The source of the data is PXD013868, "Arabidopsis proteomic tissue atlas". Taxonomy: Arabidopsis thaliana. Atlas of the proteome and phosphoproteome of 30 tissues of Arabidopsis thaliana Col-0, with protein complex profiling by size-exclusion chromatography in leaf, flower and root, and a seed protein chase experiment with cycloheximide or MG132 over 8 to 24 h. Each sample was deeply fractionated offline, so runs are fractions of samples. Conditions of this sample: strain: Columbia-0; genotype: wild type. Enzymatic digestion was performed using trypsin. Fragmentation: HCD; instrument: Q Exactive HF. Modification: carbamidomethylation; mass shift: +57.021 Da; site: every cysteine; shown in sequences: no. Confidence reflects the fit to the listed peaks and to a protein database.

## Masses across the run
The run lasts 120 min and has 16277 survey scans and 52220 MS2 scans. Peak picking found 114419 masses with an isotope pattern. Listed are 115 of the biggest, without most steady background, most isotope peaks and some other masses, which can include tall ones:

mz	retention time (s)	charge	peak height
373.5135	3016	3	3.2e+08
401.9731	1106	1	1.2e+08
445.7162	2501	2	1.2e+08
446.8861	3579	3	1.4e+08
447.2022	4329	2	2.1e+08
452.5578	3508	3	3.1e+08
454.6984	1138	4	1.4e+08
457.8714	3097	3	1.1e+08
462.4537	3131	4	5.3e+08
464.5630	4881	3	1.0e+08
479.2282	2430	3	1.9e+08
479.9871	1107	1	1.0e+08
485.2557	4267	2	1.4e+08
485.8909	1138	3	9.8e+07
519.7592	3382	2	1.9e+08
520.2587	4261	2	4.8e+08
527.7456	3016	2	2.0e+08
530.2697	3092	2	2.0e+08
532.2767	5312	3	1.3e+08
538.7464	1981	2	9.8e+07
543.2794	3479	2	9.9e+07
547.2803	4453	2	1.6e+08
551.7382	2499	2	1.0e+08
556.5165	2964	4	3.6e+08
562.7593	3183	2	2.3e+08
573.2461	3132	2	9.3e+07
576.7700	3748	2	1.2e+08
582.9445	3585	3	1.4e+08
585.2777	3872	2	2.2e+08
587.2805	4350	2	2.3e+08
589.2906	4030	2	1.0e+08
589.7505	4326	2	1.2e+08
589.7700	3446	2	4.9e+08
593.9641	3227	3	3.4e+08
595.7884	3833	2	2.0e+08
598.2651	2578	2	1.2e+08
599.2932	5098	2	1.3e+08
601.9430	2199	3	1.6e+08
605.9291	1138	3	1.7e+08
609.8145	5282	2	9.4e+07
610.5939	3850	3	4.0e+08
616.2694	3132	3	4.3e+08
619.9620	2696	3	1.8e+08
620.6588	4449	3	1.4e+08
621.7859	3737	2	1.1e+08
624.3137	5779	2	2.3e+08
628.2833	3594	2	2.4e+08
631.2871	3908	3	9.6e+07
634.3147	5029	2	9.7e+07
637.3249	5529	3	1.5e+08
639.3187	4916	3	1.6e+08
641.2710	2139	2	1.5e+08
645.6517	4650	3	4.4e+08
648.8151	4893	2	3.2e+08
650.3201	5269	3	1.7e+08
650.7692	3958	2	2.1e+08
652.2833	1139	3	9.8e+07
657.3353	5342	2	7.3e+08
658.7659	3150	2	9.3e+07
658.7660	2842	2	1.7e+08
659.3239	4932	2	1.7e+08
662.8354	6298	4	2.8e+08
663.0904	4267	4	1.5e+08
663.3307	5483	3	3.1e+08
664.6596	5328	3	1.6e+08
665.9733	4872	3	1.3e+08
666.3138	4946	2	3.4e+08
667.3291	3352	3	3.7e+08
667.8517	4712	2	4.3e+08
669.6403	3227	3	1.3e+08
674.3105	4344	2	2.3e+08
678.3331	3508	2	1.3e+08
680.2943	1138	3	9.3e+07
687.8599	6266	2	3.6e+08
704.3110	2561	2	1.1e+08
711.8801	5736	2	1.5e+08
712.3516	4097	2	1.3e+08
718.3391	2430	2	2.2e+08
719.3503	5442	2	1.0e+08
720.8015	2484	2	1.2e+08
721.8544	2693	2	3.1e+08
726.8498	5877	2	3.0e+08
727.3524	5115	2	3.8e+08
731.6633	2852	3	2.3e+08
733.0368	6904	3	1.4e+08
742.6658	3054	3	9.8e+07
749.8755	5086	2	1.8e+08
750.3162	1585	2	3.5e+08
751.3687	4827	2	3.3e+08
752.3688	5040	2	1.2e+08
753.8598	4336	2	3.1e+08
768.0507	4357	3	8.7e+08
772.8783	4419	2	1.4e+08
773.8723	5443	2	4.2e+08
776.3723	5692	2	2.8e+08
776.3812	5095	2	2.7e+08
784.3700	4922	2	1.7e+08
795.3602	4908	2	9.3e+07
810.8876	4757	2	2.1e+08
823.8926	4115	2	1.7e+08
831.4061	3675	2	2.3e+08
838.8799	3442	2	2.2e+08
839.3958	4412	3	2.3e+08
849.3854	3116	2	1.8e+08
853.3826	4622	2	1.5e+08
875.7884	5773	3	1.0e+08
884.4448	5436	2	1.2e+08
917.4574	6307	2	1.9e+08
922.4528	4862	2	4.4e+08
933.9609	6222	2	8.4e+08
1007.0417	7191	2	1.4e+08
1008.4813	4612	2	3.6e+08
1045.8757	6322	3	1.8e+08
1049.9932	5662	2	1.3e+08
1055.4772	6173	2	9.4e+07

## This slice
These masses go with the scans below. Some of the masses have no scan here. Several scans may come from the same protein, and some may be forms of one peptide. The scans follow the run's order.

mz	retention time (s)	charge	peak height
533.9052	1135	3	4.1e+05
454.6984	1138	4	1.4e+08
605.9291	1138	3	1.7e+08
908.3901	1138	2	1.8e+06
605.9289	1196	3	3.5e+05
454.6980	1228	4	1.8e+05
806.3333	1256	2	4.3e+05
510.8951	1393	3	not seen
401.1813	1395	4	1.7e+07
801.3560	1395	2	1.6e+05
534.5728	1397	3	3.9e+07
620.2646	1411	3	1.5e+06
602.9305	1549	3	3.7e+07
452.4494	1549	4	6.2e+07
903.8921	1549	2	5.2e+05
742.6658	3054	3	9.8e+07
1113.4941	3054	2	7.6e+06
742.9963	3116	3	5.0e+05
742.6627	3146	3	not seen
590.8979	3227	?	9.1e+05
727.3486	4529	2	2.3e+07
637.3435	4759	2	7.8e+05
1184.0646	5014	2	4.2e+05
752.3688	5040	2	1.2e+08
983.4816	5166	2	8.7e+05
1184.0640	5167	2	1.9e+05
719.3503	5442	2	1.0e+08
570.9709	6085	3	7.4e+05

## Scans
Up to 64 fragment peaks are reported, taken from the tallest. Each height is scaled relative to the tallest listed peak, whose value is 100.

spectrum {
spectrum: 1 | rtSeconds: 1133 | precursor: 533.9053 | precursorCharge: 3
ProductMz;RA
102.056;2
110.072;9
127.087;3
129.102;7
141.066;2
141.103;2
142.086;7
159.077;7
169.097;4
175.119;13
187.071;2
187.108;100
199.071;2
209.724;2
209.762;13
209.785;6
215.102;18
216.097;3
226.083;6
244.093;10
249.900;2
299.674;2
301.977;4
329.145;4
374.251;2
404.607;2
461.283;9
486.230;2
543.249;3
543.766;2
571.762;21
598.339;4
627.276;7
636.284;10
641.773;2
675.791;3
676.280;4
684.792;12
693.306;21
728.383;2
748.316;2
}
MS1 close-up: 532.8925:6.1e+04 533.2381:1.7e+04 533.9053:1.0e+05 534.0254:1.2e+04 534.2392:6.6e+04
Labelled peaks: imm(E) 102.06, imm(H) 110.07, internal SA-H2O 141.07, internal SA 159.08, y1 175.12, internal EG 187.07, a2 187.11, b2 215.10, internal NE-CO 216.10, internal NE-H2O 226.08, internal NE 244.09, y5++ 299.67, b3 329.15, y3 374.25, y4 461.28, y8++ 486.23, y9++ 543.25, y10++ 571.76, y5 598.34, y11-H2O++ 627.28, y11++ 636.28, y12-NH3++ 684.79, y12++ 693.31
Proposed peptide: DVNEGNDEEHSAKR (confidence 0.99)

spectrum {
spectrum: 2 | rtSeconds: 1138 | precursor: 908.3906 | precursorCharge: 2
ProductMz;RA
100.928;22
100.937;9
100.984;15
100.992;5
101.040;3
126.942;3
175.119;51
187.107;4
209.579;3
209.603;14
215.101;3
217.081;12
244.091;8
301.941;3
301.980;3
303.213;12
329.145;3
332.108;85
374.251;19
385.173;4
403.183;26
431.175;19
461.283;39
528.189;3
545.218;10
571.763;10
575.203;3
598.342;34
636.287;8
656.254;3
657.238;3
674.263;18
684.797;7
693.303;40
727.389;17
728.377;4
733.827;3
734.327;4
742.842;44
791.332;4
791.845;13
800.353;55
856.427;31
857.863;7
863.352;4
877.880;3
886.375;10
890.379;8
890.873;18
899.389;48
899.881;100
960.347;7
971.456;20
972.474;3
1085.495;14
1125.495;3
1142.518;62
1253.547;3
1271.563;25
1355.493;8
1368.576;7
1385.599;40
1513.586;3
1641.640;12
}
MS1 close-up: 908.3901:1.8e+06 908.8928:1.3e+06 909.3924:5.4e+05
Relative to scan 1, this peptide measures about 216.07 Da heavier. Recurring here: that scan's y1, y3, y4, y5, y10++, y11++ and y12++. Moved by the same mass: that scan's b2 to 431.18 (b4 here), b3 to 545.22 (b5 here).
Labelled peaks: y1 175.12, internal DV-CO 187.11, internal DV 215.10, b2 217.08, internal NE 244.09, y2 303.21, internal DVN 329.15, b3 332.11, y3 374.25, a4 403.18, b4 431.18, y4 461.28, b5-NH3 528.19, b5 545.22, y10++ 571.76, y5 598.34, y11++ 636.29, b6-H2O 656.25, b6-NH3 657.24, b6 674.26, y12-NH3++ 684.80, y12++ 693.30, y6 727.39, y13-H2O++ 733.83, y13-NH3++ 734.33, y13++ 742.84, y14-NH3++ 791.85, y14++ 800.35, y7 856.43, y15++ 857.86, p-H2O++ 899.39, p-NH3++ 899.88, b9 960.35, y8 971.46, y9 1085.50, y10-NH3 1125.50, y10 1142.52, y11-H2O 1253.55, y11 1271.56, b12 1355.49, y12-NH3 1368.58, y12 1385.60, b14 1513.59, b15 1641.64
Proposed peptide: TDDVNEGNDEEHSAKR (confidence 0.99)

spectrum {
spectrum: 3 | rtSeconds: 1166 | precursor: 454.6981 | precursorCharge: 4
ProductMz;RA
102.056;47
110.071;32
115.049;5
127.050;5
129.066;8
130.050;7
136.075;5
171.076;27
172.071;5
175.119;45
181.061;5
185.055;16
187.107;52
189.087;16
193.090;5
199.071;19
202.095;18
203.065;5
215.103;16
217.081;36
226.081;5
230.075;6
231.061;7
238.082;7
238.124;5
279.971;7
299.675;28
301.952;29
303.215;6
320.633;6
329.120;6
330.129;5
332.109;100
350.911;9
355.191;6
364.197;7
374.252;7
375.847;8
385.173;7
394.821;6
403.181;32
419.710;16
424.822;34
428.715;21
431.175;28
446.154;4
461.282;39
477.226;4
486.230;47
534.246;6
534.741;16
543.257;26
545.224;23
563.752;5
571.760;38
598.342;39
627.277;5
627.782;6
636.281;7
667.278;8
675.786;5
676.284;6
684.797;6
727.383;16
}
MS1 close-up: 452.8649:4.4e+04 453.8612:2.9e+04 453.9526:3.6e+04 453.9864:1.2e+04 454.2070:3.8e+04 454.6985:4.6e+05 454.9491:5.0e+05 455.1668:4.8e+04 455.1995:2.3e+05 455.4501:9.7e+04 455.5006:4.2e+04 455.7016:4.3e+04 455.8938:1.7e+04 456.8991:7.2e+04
Same neutral mass as scan 2, at another charge and at about the same time. Recurring here: that scan's y1, y2, y3, y4, y5, y6, y10++ and y11++.
Labelled peaks: imm(E) 102.06, imm(H) 110.07, internal GN 172.07, y1 175.12, internal DV-CO 187.11, a2 189.09, b2-H2O 199.07, internal DD-CO 203.07, internal DV 215.10, b2 217.08, internal ND 230.08, internal DD 231.06, y5++ 299.68, y2 303.22, internal DDV 330.13, b3 332.11, y6-H2O++ 355.19, y6++ 364.20, y3 374.25, a4 403.18, y7-H2O++ 419.71, y7++ 428.72, b4 431.18, y4 461.28, y8-H2O++ 477.23, y8++ 486.23, y9-H2O++ 534.25, y9-NH3++ 534.74, y9++ 543.26, b5 545.22, y10++ 571.76, y5 598.34, y11-H2O++ 627.28, y11-NH3++ 627.78, y11++ 636.28, y12-NH3++ 684.80, y6 727.38
Proposed peptide: TDDVNEGNDEEHSAKR (confidence 0.99)

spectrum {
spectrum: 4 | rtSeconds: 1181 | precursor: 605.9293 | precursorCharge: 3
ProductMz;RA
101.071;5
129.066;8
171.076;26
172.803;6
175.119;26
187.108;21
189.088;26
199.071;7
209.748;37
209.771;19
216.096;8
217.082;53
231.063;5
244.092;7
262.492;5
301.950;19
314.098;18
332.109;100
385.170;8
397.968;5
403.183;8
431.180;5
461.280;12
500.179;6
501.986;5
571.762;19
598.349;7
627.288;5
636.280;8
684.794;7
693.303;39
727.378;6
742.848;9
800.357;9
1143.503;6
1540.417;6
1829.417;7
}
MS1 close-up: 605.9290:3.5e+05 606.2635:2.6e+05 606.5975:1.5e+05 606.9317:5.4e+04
Same neutral mass as scan 2, in a different charge state. Shared peaks include scan 2's y4, y5, y6, y10++, y11++, y12++, y13++ and y14++.
Labelled peaks: y1 175.12, a2 189.09, b2-H2O 199.07, internal NE-CO 216.10, b2 217.08, internal DD 231.06, internal NE 244.09, b3-H2O 314.10, b3 332.11, a4 403.18, b4 431.18, y4 461.28, y10++ 571.76, y5 598.35, y11-H2O++ 627.29, y11++ 636.28, y12-NH3++ 684.79, y12++ 693.30, y6 727.38, y13++ 742.85, y14++ 800.36
Proposed peptide: TDDVNEGNDEEHSAKR (confidence 0.99)

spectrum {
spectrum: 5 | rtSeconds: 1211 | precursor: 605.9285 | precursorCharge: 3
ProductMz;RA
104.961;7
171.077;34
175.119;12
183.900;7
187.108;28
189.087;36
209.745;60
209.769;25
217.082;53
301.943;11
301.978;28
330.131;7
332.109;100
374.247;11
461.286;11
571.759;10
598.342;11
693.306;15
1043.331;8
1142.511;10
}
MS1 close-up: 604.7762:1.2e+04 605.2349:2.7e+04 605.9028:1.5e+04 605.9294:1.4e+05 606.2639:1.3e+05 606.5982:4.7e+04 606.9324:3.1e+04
Same neutral mass as scan 3, in a different charge state. The peaks in common include that scan's b2, b3, y1, y3, y4, y5 and y10++.
Labelled peaks: y1 175.12, a2 189.09, b2 217.08, internal DDV 330.13, b3 332.11, y3 374.25, y4 461.29, y10++ 571.76, y5 598.34, y12++ 693.31, y10 1142.51
Proposed peptide: TDDVNEGNDEEHSAKR (confidence 0.99)

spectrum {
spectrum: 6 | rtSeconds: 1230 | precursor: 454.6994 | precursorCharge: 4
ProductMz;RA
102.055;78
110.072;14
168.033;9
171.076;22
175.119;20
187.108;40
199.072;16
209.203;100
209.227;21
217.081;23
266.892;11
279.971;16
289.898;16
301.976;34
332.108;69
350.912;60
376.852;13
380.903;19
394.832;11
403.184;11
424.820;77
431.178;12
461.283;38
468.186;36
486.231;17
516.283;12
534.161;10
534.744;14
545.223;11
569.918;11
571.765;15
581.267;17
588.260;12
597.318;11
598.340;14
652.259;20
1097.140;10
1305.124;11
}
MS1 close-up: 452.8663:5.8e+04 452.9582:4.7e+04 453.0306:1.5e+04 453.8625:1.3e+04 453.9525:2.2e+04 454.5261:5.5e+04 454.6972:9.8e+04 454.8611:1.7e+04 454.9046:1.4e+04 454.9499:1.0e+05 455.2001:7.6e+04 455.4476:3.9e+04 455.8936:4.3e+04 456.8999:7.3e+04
Same neutral mass as scan 2, in a different charge state, but 2 min later. Recurring here: that scan's b2, b3, b4, b5, y1, y4, y5 and y10++.
Labelled peaks: imm(E) 102.06, imm(H) 110.07, y1 175.12, b2-H2O 199.07, b2 217.08, b3 332.11, a4 403.18, b4 431.18, y4 461.28, y8++ 486.23, y9-NH3++ 534.74, b5 545.22, y10++ 571.77, y5 598.34
Proposed peptide: TDDVNEGNDEEHSAKR (confidence 0.99)

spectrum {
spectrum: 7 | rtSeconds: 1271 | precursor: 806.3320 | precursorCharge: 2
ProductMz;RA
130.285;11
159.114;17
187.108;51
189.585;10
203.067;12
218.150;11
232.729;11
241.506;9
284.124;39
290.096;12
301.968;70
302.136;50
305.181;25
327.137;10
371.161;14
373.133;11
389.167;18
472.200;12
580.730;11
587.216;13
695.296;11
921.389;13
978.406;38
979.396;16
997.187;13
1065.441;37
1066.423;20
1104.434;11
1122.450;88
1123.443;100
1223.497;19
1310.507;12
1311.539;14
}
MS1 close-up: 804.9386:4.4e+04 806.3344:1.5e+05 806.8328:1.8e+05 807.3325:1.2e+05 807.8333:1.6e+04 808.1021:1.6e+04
Labelled peaks: a2 159.11, b2 187.11, internal SD 203.07, y2 218.15, b3-H2O 284.12, internal SDS 290.10, b3 302.14, y3 305.18, b4-H2O 371.16, b4 389.17, b5-H2O 472.20, y8 921.39, y9 978.41, y10 1065.44, y11-H2O 1104.43, y11 1122.45, y12 1223.50
Proposed peptide: VSDSTGSGDDEEQSAK (confidence 0.99)

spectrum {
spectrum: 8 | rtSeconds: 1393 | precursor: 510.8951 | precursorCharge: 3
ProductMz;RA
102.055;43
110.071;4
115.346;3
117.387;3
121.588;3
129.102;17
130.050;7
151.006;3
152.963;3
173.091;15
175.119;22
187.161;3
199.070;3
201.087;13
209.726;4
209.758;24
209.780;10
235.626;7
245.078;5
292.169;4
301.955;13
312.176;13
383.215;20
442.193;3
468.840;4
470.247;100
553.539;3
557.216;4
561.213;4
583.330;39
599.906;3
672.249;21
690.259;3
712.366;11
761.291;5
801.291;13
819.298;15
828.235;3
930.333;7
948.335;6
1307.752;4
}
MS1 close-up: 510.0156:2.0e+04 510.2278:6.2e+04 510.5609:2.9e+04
Labelled peaks: a1 102.06, imm(H) 110.07, b3++ 173.09, y1 175.12, b2-H2O 199.07, y4++ 235.63, internal DE 245.08, y5++ 292.17, y2 312.18, y3 383.22, b4-H2O 442.19, y4 470.25, b5-H2O 557.22, y5 583.33, b6-H2O 672.25, b6 690.26, y6 712.37, b7-H2O 801.29, b7 819.30, b8-H2O 930.33, b8 948.34
Proposed peptide: ESKDDDEELSAHR (confidence 0.99)

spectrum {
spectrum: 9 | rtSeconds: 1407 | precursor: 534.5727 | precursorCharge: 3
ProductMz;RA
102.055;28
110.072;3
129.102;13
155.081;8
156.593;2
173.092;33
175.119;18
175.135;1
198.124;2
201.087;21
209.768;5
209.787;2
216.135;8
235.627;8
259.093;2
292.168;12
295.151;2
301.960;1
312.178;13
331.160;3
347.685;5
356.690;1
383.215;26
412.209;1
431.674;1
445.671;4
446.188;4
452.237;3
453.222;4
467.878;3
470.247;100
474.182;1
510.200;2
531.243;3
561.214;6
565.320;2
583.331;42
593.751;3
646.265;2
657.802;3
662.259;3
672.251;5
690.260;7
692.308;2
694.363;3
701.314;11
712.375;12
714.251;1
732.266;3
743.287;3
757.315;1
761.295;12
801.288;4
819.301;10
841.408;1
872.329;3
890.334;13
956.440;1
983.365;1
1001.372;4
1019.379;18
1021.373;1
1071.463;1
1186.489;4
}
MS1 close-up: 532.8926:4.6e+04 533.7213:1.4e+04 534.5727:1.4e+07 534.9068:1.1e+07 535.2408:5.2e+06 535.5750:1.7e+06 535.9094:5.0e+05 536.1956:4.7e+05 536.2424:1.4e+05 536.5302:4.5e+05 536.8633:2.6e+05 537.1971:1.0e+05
Relative to scan 8, the neutral mass is about 71.03 Da heavier. The peaks in common include scan 8's y1, y2, y3, y4, y4++, y5, y5++ and y6. Shifted by that mass: scan 8's b6 to 761.30 (b7 here), b7 to 890.33 (b8 here), b8 to 1019.38 (b9 here).
Labelled peaks: imm(E) 102.06, imm(H) 110.07, y2++ 156.59, a2 173.09, y1 175.12, internal SK-H2O 198.12, b2 201.09, internal SK 216.14, y4++ 235.63, internal EE 259.09, y5++ 292.17, y2-NH3 295.15, y2 312.18, internal SKD 331.16, y6-H2O++ 347.69, y6++ 356.69, y3 383.22, y7-H2O++ 412.21, b8++ 445.67, internal SKDD 446.19, y4-H2O 452.24, y4-NH3 453.22, y12+++ 467.88, y4 470.25, internal KDDD 474.18, b9++ 510.20, b5 531.24, y5-H2O 565.32, y5 583.33, y10++ 593.75, b6 646.27, y11++ 657.80, y12-H2O++ 692.31, y6-H2O 694.36, y12++ 701.31, y6 712.38, b7-H2O 743.29, y13-NH3++ 757.32, b7 761.30, y7 841.41, b8-H2O 872.33, b8 890.33, y8 956.44, b9-H2O 1001.37, b9 1019.38, y9 1071.46, y10 1186.49
Proposed peptide: AESKDDDEELSAHR (confidence 0.99)

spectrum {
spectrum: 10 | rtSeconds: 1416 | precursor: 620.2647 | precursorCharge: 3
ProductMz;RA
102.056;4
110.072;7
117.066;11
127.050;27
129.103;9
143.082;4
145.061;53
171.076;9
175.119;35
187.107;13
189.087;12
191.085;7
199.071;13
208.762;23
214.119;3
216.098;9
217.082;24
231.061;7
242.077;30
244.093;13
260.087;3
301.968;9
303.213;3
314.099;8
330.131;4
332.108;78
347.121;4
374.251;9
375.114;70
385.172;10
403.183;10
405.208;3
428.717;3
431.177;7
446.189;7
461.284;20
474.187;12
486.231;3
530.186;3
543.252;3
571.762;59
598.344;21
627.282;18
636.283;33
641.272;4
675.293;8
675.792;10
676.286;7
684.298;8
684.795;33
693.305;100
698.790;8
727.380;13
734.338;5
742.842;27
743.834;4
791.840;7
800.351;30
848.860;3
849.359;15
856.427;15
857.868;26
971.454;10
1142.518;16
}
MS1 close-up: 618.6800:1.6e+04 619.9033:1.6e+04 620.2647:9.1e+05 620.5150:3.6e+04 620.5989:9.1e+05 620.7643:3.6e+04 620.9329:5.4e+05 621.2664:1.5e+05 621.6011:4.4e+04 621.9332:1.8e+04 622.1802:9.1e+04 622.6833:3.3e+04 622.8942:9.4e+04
Compared with scan 6, the neutral mass is about 43.00 Da heavier. Recurring here: scan 6's y1, y4, y5, y8++ and y10++. Shifted by that mass: that scan's b2 to 260.09, b3 to 375.11, b4 to 474.19.
Labelled peaks: imm(E) 102.06, imm(H) 110.07, a1 117.07, b1 145.06, y1 175.12, internal VN 214.12, internal NE-CO 216.10, internal DD 231.06, b2-H2O 242.08, internal NE 244.09, b2 260.09, y2 303.21, internal DDV 330.13, a3 347.12, y3 374.25, b3 375.11, y7++ 428.72, a4 446.19, y4 461.28, b4 474.19, y8++ 486.23, y9++ 543.25, y10++ 571.76, y5 598.34, y11-H2O++ 627.28, y11++ 636.28, y12-H2O++ 684.30, y12-NH3++ 684.80, y12++ 693.31, y6 727.38, y13++ 742.84, y14-NH3++ 791.84, y14++ 800.35, y15-H2O++ 848.86, y15-NH3++ 849.36, y7 856.43, y15++ 857.87, y8 971.45, y10 1142.52
Proposed peptide: [Carbamyl]-TDDVNEGNDEEHSAKR (confidence 0.90)

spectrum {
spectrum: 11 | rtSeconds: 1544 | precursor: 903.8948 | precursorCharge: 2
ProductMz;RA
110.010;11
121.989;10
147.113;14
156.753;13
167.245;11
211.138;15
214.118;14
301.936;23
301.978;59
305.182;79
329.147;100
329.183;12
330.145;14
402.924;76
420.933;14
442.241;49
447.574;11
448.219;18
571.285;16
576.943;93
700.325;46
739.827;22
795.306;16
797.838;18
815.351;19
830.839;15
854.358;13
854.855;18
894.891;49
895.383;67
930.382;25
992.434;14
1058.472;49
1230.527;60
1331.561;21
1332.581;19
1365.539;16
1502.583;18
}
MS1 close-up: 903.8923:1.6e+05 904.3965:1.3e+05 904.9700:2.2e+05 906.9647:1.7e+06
Labelled peaks: y1 147.11, b2 214.12, y3 305.18, b3 329.15, y4 442.24, y5 571.29, y6 700.33, y13++ 739.83, b14++ 795.31, y7 815.35, b15++ 830.84, y15++ 854.36, y15++ isotope 854.86, p-H2O++ 894.89, p-NH3++ 895.38, y8 930.38, b9 992.43, y9 1058.47, y11 1230.53, y12 1331.56, b12 1365.54, b13 1502.58
Proposed peptide: VNDFTGDKDDEEHSAK (confidence 0.99)

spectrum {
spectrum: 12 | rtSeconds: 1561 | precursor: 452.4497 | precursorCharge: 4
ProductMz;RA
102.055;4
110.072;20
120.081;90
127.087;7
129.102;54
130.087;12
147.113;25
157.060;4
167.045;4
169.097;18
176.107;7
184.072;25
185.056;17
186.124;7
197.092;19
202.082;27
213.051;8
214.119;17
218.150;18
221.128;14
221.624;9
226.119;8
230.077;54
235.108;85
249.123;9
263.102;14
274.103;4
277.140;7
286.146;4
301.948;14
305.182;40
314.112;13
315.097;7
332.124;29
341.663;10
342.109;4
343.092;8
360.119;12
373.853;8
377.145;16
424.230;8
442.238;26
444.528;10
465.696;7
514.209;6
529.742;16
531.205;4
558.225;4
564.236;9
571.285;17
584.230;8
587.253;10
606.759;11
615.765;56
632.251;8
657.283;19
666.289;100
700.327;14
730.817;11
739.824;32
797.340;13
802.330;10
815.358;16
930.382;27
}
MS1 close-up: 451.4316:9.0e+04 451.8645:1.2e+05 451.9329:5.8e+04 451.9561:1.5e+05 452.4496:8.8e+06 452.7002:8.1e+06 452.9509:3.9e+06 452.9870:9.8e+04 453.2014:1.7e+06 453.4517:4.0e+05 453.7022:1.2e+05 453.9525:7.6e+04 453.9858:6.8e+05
Same neutral mass as scan 11, at another charge and at about the same time. The peaks in common include scan 11's y1, y3, y4, y5, y6, y7, y8 and y13++.
Labelled peaks: imm(E) 102.06, imm(H) 110.07, imm(F) 120.08, y1-H2O 129.10, y1-NH3 130.09, y1 147.11, a2 186.12, b2-NH3 197.09, internal ND-CO 202.08, b2 214.12, y2 218.15, internal FT-CO 221.13, y4++ 221.62, internal ND 230.08, internal DF-CO 235.11, internal FT 249.12, internal DF 263.10, internal TGD 274.10, y5-H2O++ 277.14, y5++ 286.15, y3 305.18, y6-H2O++ 341.66, internal NDF 377.15, y4-H2O 424.23, y4 442.24, y12+++ 444.53, y8++ 465.70, y9++ 529.74, y5 571.29, y10++ 587.25, y11-H2O++ 606.76, y11++ 615.77, y12-H2O++ 657.28, y12++ 666.29, y6 700.33, y13-H2O++ 730.82, y13++ 739.82, y14++ 797.34, y7 815.36, y8 930.38
Proposed peptide: VNDFTGDKDDEEHSAK (confidence 0.99)

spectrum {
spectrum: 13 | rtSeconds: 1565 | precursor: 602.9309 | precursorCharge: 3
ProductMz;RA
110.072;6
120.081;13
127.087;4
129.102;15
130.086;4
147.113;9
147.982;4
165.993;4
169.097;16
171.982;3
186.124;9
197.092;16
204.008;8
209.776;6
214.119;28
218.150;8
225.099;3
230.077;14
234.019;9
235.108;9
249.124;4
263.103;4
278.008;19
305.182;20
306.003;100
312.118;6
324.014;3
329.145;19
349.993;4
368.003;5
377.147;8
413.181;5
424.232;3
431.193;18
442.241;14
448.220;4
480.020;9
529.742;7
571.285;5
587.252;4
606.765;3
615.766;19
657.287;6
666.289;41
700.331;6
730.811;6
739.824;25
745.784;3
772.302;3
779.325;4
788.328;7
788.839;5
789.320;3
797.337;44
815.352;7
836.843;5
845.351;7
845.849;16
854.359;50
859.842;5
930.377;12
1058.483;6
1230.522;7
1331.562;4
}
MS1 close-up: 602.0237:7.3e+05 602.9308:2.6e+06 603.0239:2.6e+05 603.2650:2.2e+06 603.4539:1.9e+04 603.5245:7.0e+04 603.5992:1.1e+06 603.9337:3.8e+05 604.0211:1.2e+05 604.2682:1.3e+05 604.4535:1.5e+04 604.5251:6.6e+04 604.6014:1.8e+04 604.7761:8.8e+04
The same neutral mass as scan 12, in a different charge state and at about the same time. The peaks in common include scan 12's y7, y8, y9++, y10++, y11++, y12++, y13++ and y14++.
Labelled peaks: imm(H) 110.07, imm(F) 120.08, y1-H2O 129.10, y1-NH3 130.09, y1 147.11, a2 186.12, b2-NH3 197.09, b2 214.12, y2 218.15, internal HS 225.10, internal ND 230.08, internal DF-CO 235.11, internal FT 249.12, internal DF 263.10, y3 305.18, b3-NH3 312.12, b3 329.15, internal NDF 377.15, y4-H2O 424.23, y4 442.24, y9++ 529.74, y5 571.29, y10++ 587.25, y11-H2O++ 606.77, y11++ 615.77, y12-H2O++ 657.29, y12++ 666.29, y6 700.33, y13-H2O++ 730.81, y13++ 739.82, y14-H2O++ 788.33, y14++ 797.34, y7 815.35, y15-H2O++ 845.35, y15-NH3++ 845.85, y15++ 854.36, y8 930.38, y9 1058.48, y11 1230.52, y12 1331.56
Proposed peptide: VNDFTGDKDDEEHSAK (confidence 0.99)

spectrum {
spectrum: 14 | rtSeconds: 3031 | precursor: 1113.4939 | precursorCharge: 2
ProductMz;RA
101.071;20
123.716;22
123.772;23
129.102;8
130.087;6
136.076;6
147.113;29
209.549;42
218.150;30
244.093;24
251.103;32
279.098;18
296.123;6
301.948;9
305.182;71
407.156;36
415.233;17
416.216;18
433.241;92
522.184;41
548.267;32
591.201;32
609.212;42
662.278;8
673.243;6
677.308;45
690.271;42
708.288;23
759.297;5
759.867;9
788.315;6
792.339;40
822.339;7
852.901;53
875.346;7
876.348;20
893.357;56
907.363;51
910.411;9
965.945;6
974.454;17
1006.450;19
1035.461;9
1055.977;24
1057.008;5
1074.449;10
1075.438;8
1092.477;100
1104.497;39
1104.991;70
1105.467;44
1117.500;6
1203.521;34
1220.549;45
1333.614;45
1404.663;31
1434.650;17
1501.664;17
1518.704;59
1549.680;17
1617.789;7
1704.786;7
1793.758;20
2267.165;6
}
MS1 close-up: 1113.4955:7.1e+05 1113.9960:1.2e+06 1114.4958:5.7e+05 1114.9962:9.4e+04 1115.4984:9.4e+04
Labelled peaks: imm(Q) 101.07, y1-H2O 129.10, y1-NH3 130.09, imm(Y) 136.08, y1 147.11, y2 218.15, internal QD 244.09, a2 251.10, b2 279.10, y3 305.18, b3 407.16, y4-H2O 415.23, y4-NH3 416.22, y4 433.24, b4 522.18, y5 548.27, b5-H2O 591.20, b5 609.21, y6 677.31, b6-H2O 690.27, b6 708.29, y14++ 759.87, y7 792.34, b7 822.34, y16++ 852.90, b8-H2O 875.35, b8-NH3 876.35, b8 893.36, y8 907.36, y17++ 910.41, y18-NH3++ 965.95, y18++ 974.45, b9 1006.45, y9 1035.46, y19++ 1055.98, y10-NH3 1075.44, y10 1092.48, p-H2O++ 1104.50, p-NH3++ 1104.99, y11-NH3 1203.52, y11 1220.55, y12 1333.61, y13 1404.66, b13 1434.65, y14-NH3 1501.66, y14 1518.70, b14 1549.68, y15 1617.79, y16 1704.79, b16 1793.76
Proposed peptide: DYQDSVNALQGKDDEDQSAK (confidence 0.99)

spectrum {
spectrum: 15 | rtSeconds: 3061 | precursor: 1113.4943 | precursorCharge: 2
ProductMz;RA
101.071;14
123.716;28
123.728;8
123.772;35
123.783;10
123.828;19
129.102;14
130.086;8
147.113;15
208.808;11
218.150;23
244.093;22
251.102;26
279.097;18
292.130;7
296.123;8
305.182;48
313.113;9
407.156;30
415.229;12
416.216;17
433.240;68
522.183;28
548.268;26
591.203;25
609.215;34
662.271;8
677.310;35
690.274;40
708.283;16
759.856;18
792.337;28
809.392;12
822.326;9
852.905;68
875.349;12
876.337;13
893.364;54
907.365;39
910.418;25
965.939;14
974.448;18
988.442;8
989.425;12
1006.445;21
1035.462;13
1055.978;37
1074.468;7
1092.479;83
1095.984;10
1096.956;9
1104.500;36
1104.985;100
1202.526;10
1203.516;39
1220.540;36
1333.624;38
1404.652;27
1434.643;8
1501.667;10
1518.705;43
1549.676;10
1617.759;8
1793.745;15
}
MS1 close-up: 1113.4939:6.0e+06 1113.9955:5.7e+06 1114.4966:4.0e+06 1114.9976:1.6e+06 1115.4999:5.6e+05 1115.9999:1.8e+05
Same precursor as scan 14. Recurring here: that scan's y13, y14, y14++, y15, y16++, y17++, y18++ and y19++.
Labelled peaks: imm(Q) 101.07, y1-H2O 129.10, y1-NH3 130.09, y1 147.11, y2 218.15, internal QD 244.09, a2 251.10, b2 279.10, internal YQ 292.13, y3 305.18, b3 407.16, y4-H2O 415.23, y4-NH3 416.22, y4 433.24, b4 522.18, y5 548.27, b5-H2O 591.20, b5 609.22, y6 677.31, b6-H2O 690.27, b6 708.28, y14++ 759.86, y7 792.34, y15++ 809.39, b7 822.33, y16++ 852.91, b8-H2O 875.35, b8-NH3 876.34, b8 893.36, y8 907.37, y17++ 910.42, y18-NH3++ 965.94, y18++ 974.45, b9-H2O 988.44, b9-NH3 989.43, b9 1006.45, y9 1035.46, y19++ 1055.98, y10-H2O 1074.47, y10 1092.48, p-NH3++ 1104.99, y11-H2O 1202.53, y11-NH3 1203.52, y11 1220.54, y12 1333.62, y13 1404.65, b13 1434.64, y14-NH3 1501.67, y14 1518.71, b14 1549.68, y15 1617.76, b16 1793.75
Proposed peptide: DYQDSVNALQGKDDEDQSAK (confidence 0.99)

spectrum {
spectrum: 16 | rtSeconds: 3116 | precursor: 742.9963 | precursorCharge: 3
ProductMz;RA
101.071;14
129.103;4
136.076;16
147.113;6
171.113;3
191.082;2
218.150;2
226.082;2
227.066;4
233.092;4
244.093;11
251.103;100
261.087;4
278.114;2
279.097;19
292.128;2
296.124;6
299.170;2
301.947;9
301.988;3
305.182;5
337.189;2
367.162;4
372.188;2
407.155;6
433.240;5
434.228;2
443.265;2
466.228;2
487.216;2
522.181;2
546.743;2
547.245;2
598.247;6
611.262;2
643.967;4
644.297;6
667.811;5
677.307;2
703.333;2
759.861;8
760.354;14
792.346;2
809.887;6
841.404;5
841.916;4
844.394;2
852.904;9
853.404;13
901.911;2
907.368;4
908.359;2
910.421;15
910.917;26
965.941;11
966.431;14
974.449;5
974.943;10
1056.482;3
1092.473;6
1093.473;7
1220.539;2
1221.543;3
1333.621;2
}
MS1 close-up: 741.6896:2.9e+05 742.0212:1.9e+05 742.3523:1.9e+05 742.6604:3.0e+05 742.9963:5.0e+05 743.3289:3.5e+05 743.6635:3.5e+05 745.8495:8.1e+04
Against scan 15, this peptide measures about 0.99 Da heavier. The peaks in common include scan 15's y1, y2, y3, y4, y6, y7, y8 and y10. Moved by the same mass, divided by the ion's charge: that scan's y11 to 1221.54, y14++ to 760.35, y15++ to 809.89, y16++ to 853.40, y17++ to 910.92.
Labelled peaks: imm(Q) 101.07, y1-H2O 129.10, imm(Y) 136.08, y1 147.11, y2 218.15, internal QD 244.09, a2 251.10, b2-H2O 261.09, b2 279.10, internal YQ 292.13, internal NAL 299.17, y3 305.18, internal SVNA 372.19, b3 407.16, y4 433.24, b4 522.18, y10++ 546.74, y10++ isotope 547.25, y11++ 611.26, y12++ 667.81, y6 677.31, y13++ 703.33, y14++ 760.35, y7 792.35, y15++ 809.89, y16-H2O++ 844.39, y16++ 853.40, y17-H2O++ 901.91, y8 907.37, y17++ 910.92, y18-H2O++ 965.94, y18-NH3++ 966.43, y18++ 974.94, y19++ 1056.48, y10 1092.47, y10 isotope 1093.47, y11 1221.54
Proposed peptide: DYQDSVNALQ[Deamidated]GKDDEDQSAK (confidence 0.60); or DYQDSVN[Deamidated]ALQGKDDEDQSAK (confidence 0.20); or DYQDSVNALQGKDDEDQSAK with an M+1 precursor (confidence 0.15)

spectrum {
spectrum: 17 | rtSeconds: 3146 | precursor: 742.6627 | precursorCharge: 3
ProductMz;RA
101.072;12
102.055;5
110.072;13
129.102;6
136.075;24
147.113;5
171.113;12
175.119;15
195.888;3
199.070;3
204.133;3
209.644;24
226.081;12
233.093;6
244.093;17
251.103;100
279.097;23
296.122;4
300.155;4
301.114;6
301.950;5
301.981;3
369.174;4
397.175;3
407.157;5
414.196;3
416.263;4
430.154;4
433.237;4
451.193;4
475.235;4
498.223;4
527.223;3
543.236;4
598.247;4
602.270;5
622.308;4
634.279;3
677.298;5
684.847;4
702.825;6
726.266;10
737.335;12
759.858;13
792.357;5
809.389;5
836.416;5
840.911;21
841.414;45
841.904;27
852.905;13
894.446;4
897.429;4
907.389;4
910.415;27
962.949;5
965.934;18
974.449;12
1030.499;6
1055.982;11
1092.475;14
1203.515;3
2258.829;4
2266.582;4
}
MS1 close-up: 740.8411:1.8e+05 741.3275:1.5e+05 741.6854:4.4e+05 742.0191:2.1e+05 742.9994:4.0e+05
Same neutral mass as scan 14, at another charge, but 2 min later. Recurring here: that scan's y4, y6, y10, y14++, y16++, y17++, y18++ and y19++.
Labelled peaks: imm(Q) 101.07, imm(E) 102.06, y1-H2O 129.10, imm(Y) 136.08, y1 147.11, internal QD 244.09, a2 251.10, b2 279.10, b3 407.16, y4 433.24, y11-NH3++ 602.27, y6 677.30, y13++ 702.83, y14++ 759.86, y15++ 809.39, y16++ 852.91, y17++ 910.42, y18-NH3++ 965.93, y18++ 974.45, y19++ 1055.98, y10 1092.48, y11-NH3 1203.52
Proposed peptide: DYQDSVNALQGKDDEDQSAK (confidence 0.99)

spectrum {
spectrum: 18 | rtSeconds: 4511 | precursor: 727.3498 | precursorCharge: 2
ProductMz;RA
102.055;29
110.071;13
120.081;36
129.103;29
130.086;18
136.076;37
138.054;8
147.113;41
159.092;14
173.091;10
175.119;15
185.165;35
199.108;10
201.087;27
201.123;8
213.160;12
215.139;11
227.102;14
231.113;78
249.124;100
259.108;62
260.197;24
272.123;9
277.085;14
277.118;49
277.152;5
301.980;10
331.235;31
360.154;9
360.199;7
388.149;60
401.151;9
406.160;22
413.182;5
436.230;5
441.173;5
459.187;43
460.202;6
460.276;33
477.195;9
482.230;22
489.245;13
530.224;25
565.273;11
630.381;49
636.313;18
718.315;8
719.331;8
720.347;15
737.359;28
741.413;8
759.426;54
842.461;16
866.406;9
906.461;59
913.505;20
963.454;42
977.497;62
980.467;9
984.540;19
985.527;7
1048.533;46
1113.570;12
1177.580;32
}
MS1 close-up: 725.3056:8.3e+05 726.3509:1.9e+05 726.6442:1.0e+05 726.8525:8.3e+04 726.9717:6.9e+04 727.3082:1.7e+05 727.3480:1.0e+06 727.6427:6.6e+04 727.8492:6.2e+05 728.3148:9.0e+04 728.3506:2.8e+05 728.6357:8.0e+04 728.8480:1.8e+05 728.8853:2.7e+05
Labelled peaks: a1 102.06, imm(F) 120.08, y1-H2O 129.10, y1-NH3 130.09, y1 147.11, internal EA-CO 173.09, internal EA 201.09, a2 249.12, b2-H2O 259.11, y2 260.20, internal EAA 272.12, internal M[Oxidation]E 277.09, b2 277.12, y3 331.24, b3-H2O 388.15, b3 406.16, b4-H2O 459.19, y4 460.28, b4 477.20, y9++ 489.25, b5-H2O 530.22, y6 630.38, y7-H2O 741.41, y7 759.43, y8-CH4SO 842.46, y8 906.46, y9 977.50, y10-CH4SO 984.54, y10 1048.53, y11 1177.58
Proposed peptide: EFEAAM[Oxidation]EGIEALK (confidence 0.99)

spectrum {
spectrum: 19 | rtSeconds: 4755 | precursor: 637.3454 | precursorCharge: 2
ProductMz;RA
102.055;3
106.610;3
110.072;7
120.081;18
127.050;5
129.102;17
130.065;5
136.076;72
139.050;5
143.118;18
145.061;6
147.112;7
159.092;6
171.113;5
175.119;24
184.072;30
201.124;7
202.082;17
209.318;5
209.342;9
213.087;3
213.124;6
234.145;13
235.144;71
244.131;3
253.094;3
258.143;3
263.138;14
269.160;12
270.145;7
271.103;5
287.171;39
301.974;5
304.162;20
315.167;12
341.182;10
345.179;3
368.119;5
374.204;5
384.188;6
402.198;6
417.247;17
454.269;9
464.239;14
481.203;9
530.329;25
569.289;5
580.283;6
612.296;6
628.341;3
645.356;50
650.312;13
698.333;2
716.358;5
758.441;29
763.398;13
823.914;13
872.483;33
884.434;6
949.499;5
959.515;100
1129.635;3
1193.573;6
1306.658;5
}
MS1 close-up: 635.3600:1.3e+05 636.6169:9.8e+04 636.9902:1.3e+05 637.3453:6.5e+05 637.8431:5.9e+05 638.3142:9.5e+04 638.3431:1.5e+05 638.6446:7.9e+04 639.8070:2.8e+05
Labelled peaks: imm(E) 102.06, b2-H2O 127.05, internal GL-CO 143.12, b2 145.06, internal GL 171.11, y1 175.12, b3-H2O 184.07, internal LS 201.12, b3 202.08, internal SGL 258.14, a4 287.17, y2 304.16, b4 315.17, internal SGLS 345.18, a5 374.20, b5-H2O 384.19, b5 402.20, y3 417.25, y4 530.33, b7-NH3 612.30, p-H2O++ 628.34, y5 645.36, y6 758.44, y7 872.48, y8 959.52
Proposed peptide: GSGLSNLDLIER (confidence 0.99)

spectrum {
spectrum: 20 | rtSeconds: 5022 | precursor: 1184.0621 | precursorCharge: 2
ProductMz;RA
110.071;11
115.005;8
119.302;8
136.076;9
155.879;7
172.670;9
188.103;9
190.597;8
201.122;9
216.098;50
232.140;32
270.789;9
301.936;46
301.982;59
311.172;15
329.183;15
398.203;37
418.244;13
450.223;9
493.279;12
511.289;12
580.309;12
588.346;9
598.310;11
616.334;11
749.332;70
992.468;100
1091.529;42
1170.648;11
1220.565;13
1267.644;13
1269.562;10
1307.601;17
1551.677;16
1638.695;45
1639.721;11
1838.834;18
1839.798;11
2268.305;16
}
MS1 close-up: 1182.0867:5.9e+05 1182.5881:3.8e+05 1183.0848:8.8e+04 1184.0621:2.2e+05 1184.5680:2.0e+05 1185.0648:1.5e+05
Labelled peaks: a2 188.10, internal IS 201.12, b2 216.10, y2 232.14, b3-H2O 311.17, b3 329.18, b4-H2O 398.20, y4 418.24, b5-H2O 511.29, b6-H2O 598.31, b6 616.33, y7 749.33, y10 992.47, y11 1091.53, y12 1220.57, y13 1307.60, y15 1551.68, y16 1638.70, y18 1838.83
Proposed peptide: NTISLSLSDESEVGSVSDESVGR (confidence 0.99)

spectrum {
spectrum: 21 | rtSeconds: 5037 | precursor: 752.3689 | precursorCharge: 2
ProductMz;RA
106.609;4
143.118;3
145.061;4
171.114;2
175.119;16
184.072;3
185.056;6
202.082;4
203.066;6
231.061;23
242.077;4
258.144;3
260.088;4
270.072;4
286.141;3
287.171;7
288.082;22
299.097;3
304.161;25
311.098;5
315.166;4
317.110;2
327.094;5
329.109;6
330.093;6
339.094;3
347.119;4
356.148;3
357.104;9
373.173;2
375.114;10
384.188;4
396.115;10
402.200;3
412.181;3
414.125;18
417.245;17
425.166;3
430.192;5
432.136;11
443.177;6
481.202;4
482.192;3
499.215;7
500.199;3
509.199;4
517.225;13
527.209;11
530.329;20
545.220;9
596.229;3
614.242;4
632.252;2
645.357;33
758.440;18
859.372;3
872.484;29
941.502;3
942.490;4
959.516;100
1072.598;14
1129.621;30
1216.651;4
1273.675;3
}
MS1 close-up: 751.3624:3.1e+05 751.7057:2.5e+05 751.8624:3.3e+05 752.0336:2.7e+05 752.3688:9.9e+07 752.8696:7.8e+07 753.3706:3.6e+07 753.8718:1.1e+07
Relative to scan 19, the neutral mass is about 230.05 Da heavier. Recurring here: scan 19's y1, y2, y3, y4, y5, y6, y7 and y8. Moved by the same mass: scan 19's b2 to 375.11 (b4 here), b3 to 432.14 (b5 here), b4 to 545.22 (b6 here), b5 to 632.25 (b7 here).
Labelled peaks: internal GL-CO 143.12, internal GS 145.06, internal GL 171.11, y1 175.12, internal SN-H2O 184.07, internal SN 202.08, a2 203.07, b2 231.06, internal SGL 258.14, a3 260.09, b3-H2O 270.07, b3 288.08, y2 304.16, internal LSN 315.17, internal DGSG 317.11, a4 347.12, b4-H2O 357.10, b4 375.11, b5-H2O 414.13, y3 417.25, internal SNLD 430.19, b5 432.14, a6 517.23, b6-H2O 527.21, y4 530.33, b6 545.22, b7-H2O 614.24, b7 632.25, y5 645.36, y6 758.44, b9 859.37, y7 872.48, y8-H2O 941.50, y8-NH3 942.49, y8 959.52, y9 1072.60, y10 1129.62, y11 1216.65, y12 1273.68
Proposed peptide: DDGSGLSNLDLIER (confidence 0.99)

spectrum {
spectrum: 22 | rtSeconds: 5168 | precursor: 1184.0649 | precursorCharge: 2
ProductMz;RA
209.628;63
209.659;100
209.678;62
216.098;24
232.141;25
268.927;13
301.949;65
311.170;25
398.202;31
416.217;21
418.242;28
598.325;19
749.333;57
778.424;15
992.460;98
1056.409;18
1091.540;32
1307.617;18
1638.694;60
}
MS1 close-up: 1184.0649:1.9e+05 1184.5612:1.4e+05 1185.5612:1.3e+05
Same precursor as scan 20, but 2 min later. Recurring here: that scan's b2, y2, y4, y7, y10, y11, y13 and y16.
Labelled peaks: b2 216.10, y2 232.14, b3-H2O 311.17, b4-H2O 398.20, b4 416.22, y4 418.24, b6-H2O 598.33, y7 749.33, y10 992.46, y11 1091.54, y13 1307.62, y16 1638.69
Proposed peptide: NTISLSLSDESEVGSVSDESVGR (confidence 0.90)

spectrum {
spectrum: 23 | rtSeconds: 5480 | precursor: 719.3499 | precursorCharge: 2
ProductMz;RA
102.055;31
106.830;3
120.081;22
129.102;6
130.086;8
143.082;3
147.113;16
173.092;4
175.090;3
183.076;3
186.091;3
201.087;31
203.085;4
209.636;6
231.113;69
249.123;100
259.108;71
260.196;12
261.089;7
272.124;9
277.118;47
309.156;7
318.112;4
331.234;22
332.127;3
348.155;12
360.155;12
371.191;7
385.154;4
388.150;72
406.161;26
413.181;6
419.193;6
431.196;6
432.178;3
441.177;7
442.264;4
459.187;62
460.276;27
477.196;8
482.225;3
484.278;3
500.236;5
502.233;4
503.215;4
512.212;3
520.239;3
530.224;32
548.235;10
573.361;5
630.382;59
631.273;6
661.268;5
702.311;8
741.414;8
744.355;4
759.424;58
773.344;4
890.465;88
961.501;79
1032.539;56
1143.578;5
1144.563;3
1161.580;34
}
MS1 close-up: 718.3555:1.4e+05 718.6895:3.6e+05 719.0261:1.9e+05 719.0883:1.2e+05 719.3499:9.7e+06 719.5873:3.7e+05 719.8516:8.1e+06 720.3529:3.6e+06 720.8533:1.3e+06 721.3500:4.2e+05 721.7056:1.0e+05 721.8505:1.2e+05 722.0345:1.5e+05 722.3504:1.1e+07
Relative to scan 18, the neutral mass is about 16.00 Da lighter. The peaks in common include that scan's b3, b4, y1, y2, y3, y4, y6 and y7. Shifted by that mass: that scan's y8 to 890.47, y9 to 961.50, y10 to 1032.54, y11 to 1161.58.
Labelled peaks: a1 102.06, imm(F) 120.08, y1-H2O 129.10, y1-NH3 130.09, internal AA 143.08, y1 147.11, internal EA-CO 173.09, internal AM-CO 175.09, internal EA-H2O 183.08, internal EA 201.09, internal AM 203.09, a2 249.12, b2-H2O 259.11, y2 260.20, internal ME 261.09, internal EAA 272.12, b2 277.12, internal MEG 318.11, y3 331.23, internal AME 332.13, internal FEA 348.16, internal GIEA 371.19, b3-H2O 388.15, b3 406.16, internal FEAA 419.19, internal MEGI 431.20, y4-H2O 442.26, b4-H2O 459.19, y4 460.28, b4 477.20, a5 520.24, b5-H2O 530.22, b5 548.24, y5 573.36, y6 630.38, b6-H2O 661.27, y7-H2O 741.41, y7 759.42, y8 890.47, y9 961.50, y10 1032.54, y11-H2O 1143.58, y11-NH3 1144.56, y11 1161.58
Proposed peptide: EFEAAMEGIEALK (confidence 0.99)

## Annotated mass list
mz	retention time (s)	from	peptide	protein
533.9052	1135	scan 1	DVNEGNDEEHSAKR	TSA1
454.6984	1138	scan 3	TDDVNEGNDEEHSAKR	TSA1
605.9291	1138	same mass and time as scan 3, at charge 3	TDDVNEGNDEEHSAKR	TSA1
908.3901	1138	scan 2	TDDVNEGNDEEHSAKR	TSA1
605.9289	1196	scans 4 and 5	TDDVNEGNDEEHSAKR	TSA1
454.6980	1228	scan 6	TDDVNEGNDEEHSAKR	TSA1
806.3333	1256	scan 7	VSDSTGSGDDEEQSAK	TSA1
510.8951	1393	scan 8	ESKDDDEELSAHR	TSA1
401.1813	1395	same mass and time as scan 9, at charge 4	AESKDDDEELSAHR	TSA1
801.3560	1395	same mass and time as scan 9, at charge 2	AESKDDDEELSAHR	TSA1
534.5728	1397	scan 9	AESKDDDEELSAHR	TSA1
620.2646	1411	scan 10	[Carbamyl]-TDDVNEGNDEEHSAKR	TSA1
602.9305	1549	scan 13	VNDFTGDKDDEEHSAK	TSA1
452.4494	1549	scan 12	VNDFTGDKDDEEHSAK	TSA1
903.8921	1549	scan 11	VNDFTGDKDDEEHSAK	TSA1
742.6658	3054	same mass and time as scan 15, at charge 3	DYQDSVNALQGKDDEDQSAK	TSA1
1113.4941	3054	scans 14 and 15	DYQDSVNALQGKDDEDQSAK	TSA1
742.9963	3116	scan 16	DYQDSVNALQ[Deamidated]GKDDEDQSAK (modification uncertain)	TSA1
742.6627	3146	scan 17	DYQDSVNALQGKDDEDQSAK	TSA1
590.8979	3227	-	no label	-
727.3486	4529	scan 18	EFEAAM[Oxidation]EGIEALK	TSA1
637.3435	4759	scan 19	GSGLSNLDLIER	TSA1
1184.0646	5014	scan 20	NTISLSLSDESEVGSVSDESVGR	TSA1
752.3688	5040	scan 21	DDGSGLSNLDLIER	TSA1
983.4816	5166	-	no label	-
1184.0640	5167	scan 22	NTISLSLSDESEVGSVSDESVGR	TSA1
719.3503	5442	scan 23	EFEAAMEGIEALK	TSA1
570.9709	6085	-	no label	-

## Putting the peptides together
- Scans 1, 2, 3, 4, 5, 6, 7, 8, 9, 10, 11, 12, 13, 14, 15, 16, 17, 18, 19, 20, 21, 22 and 23: 11 peptides of TSK-associating protein 1 (TSA1, F4ICX9). These scans cover residues 31-64, 79-101, 129-142, 165-180, 203-218 and 229-257 of its 759 residues.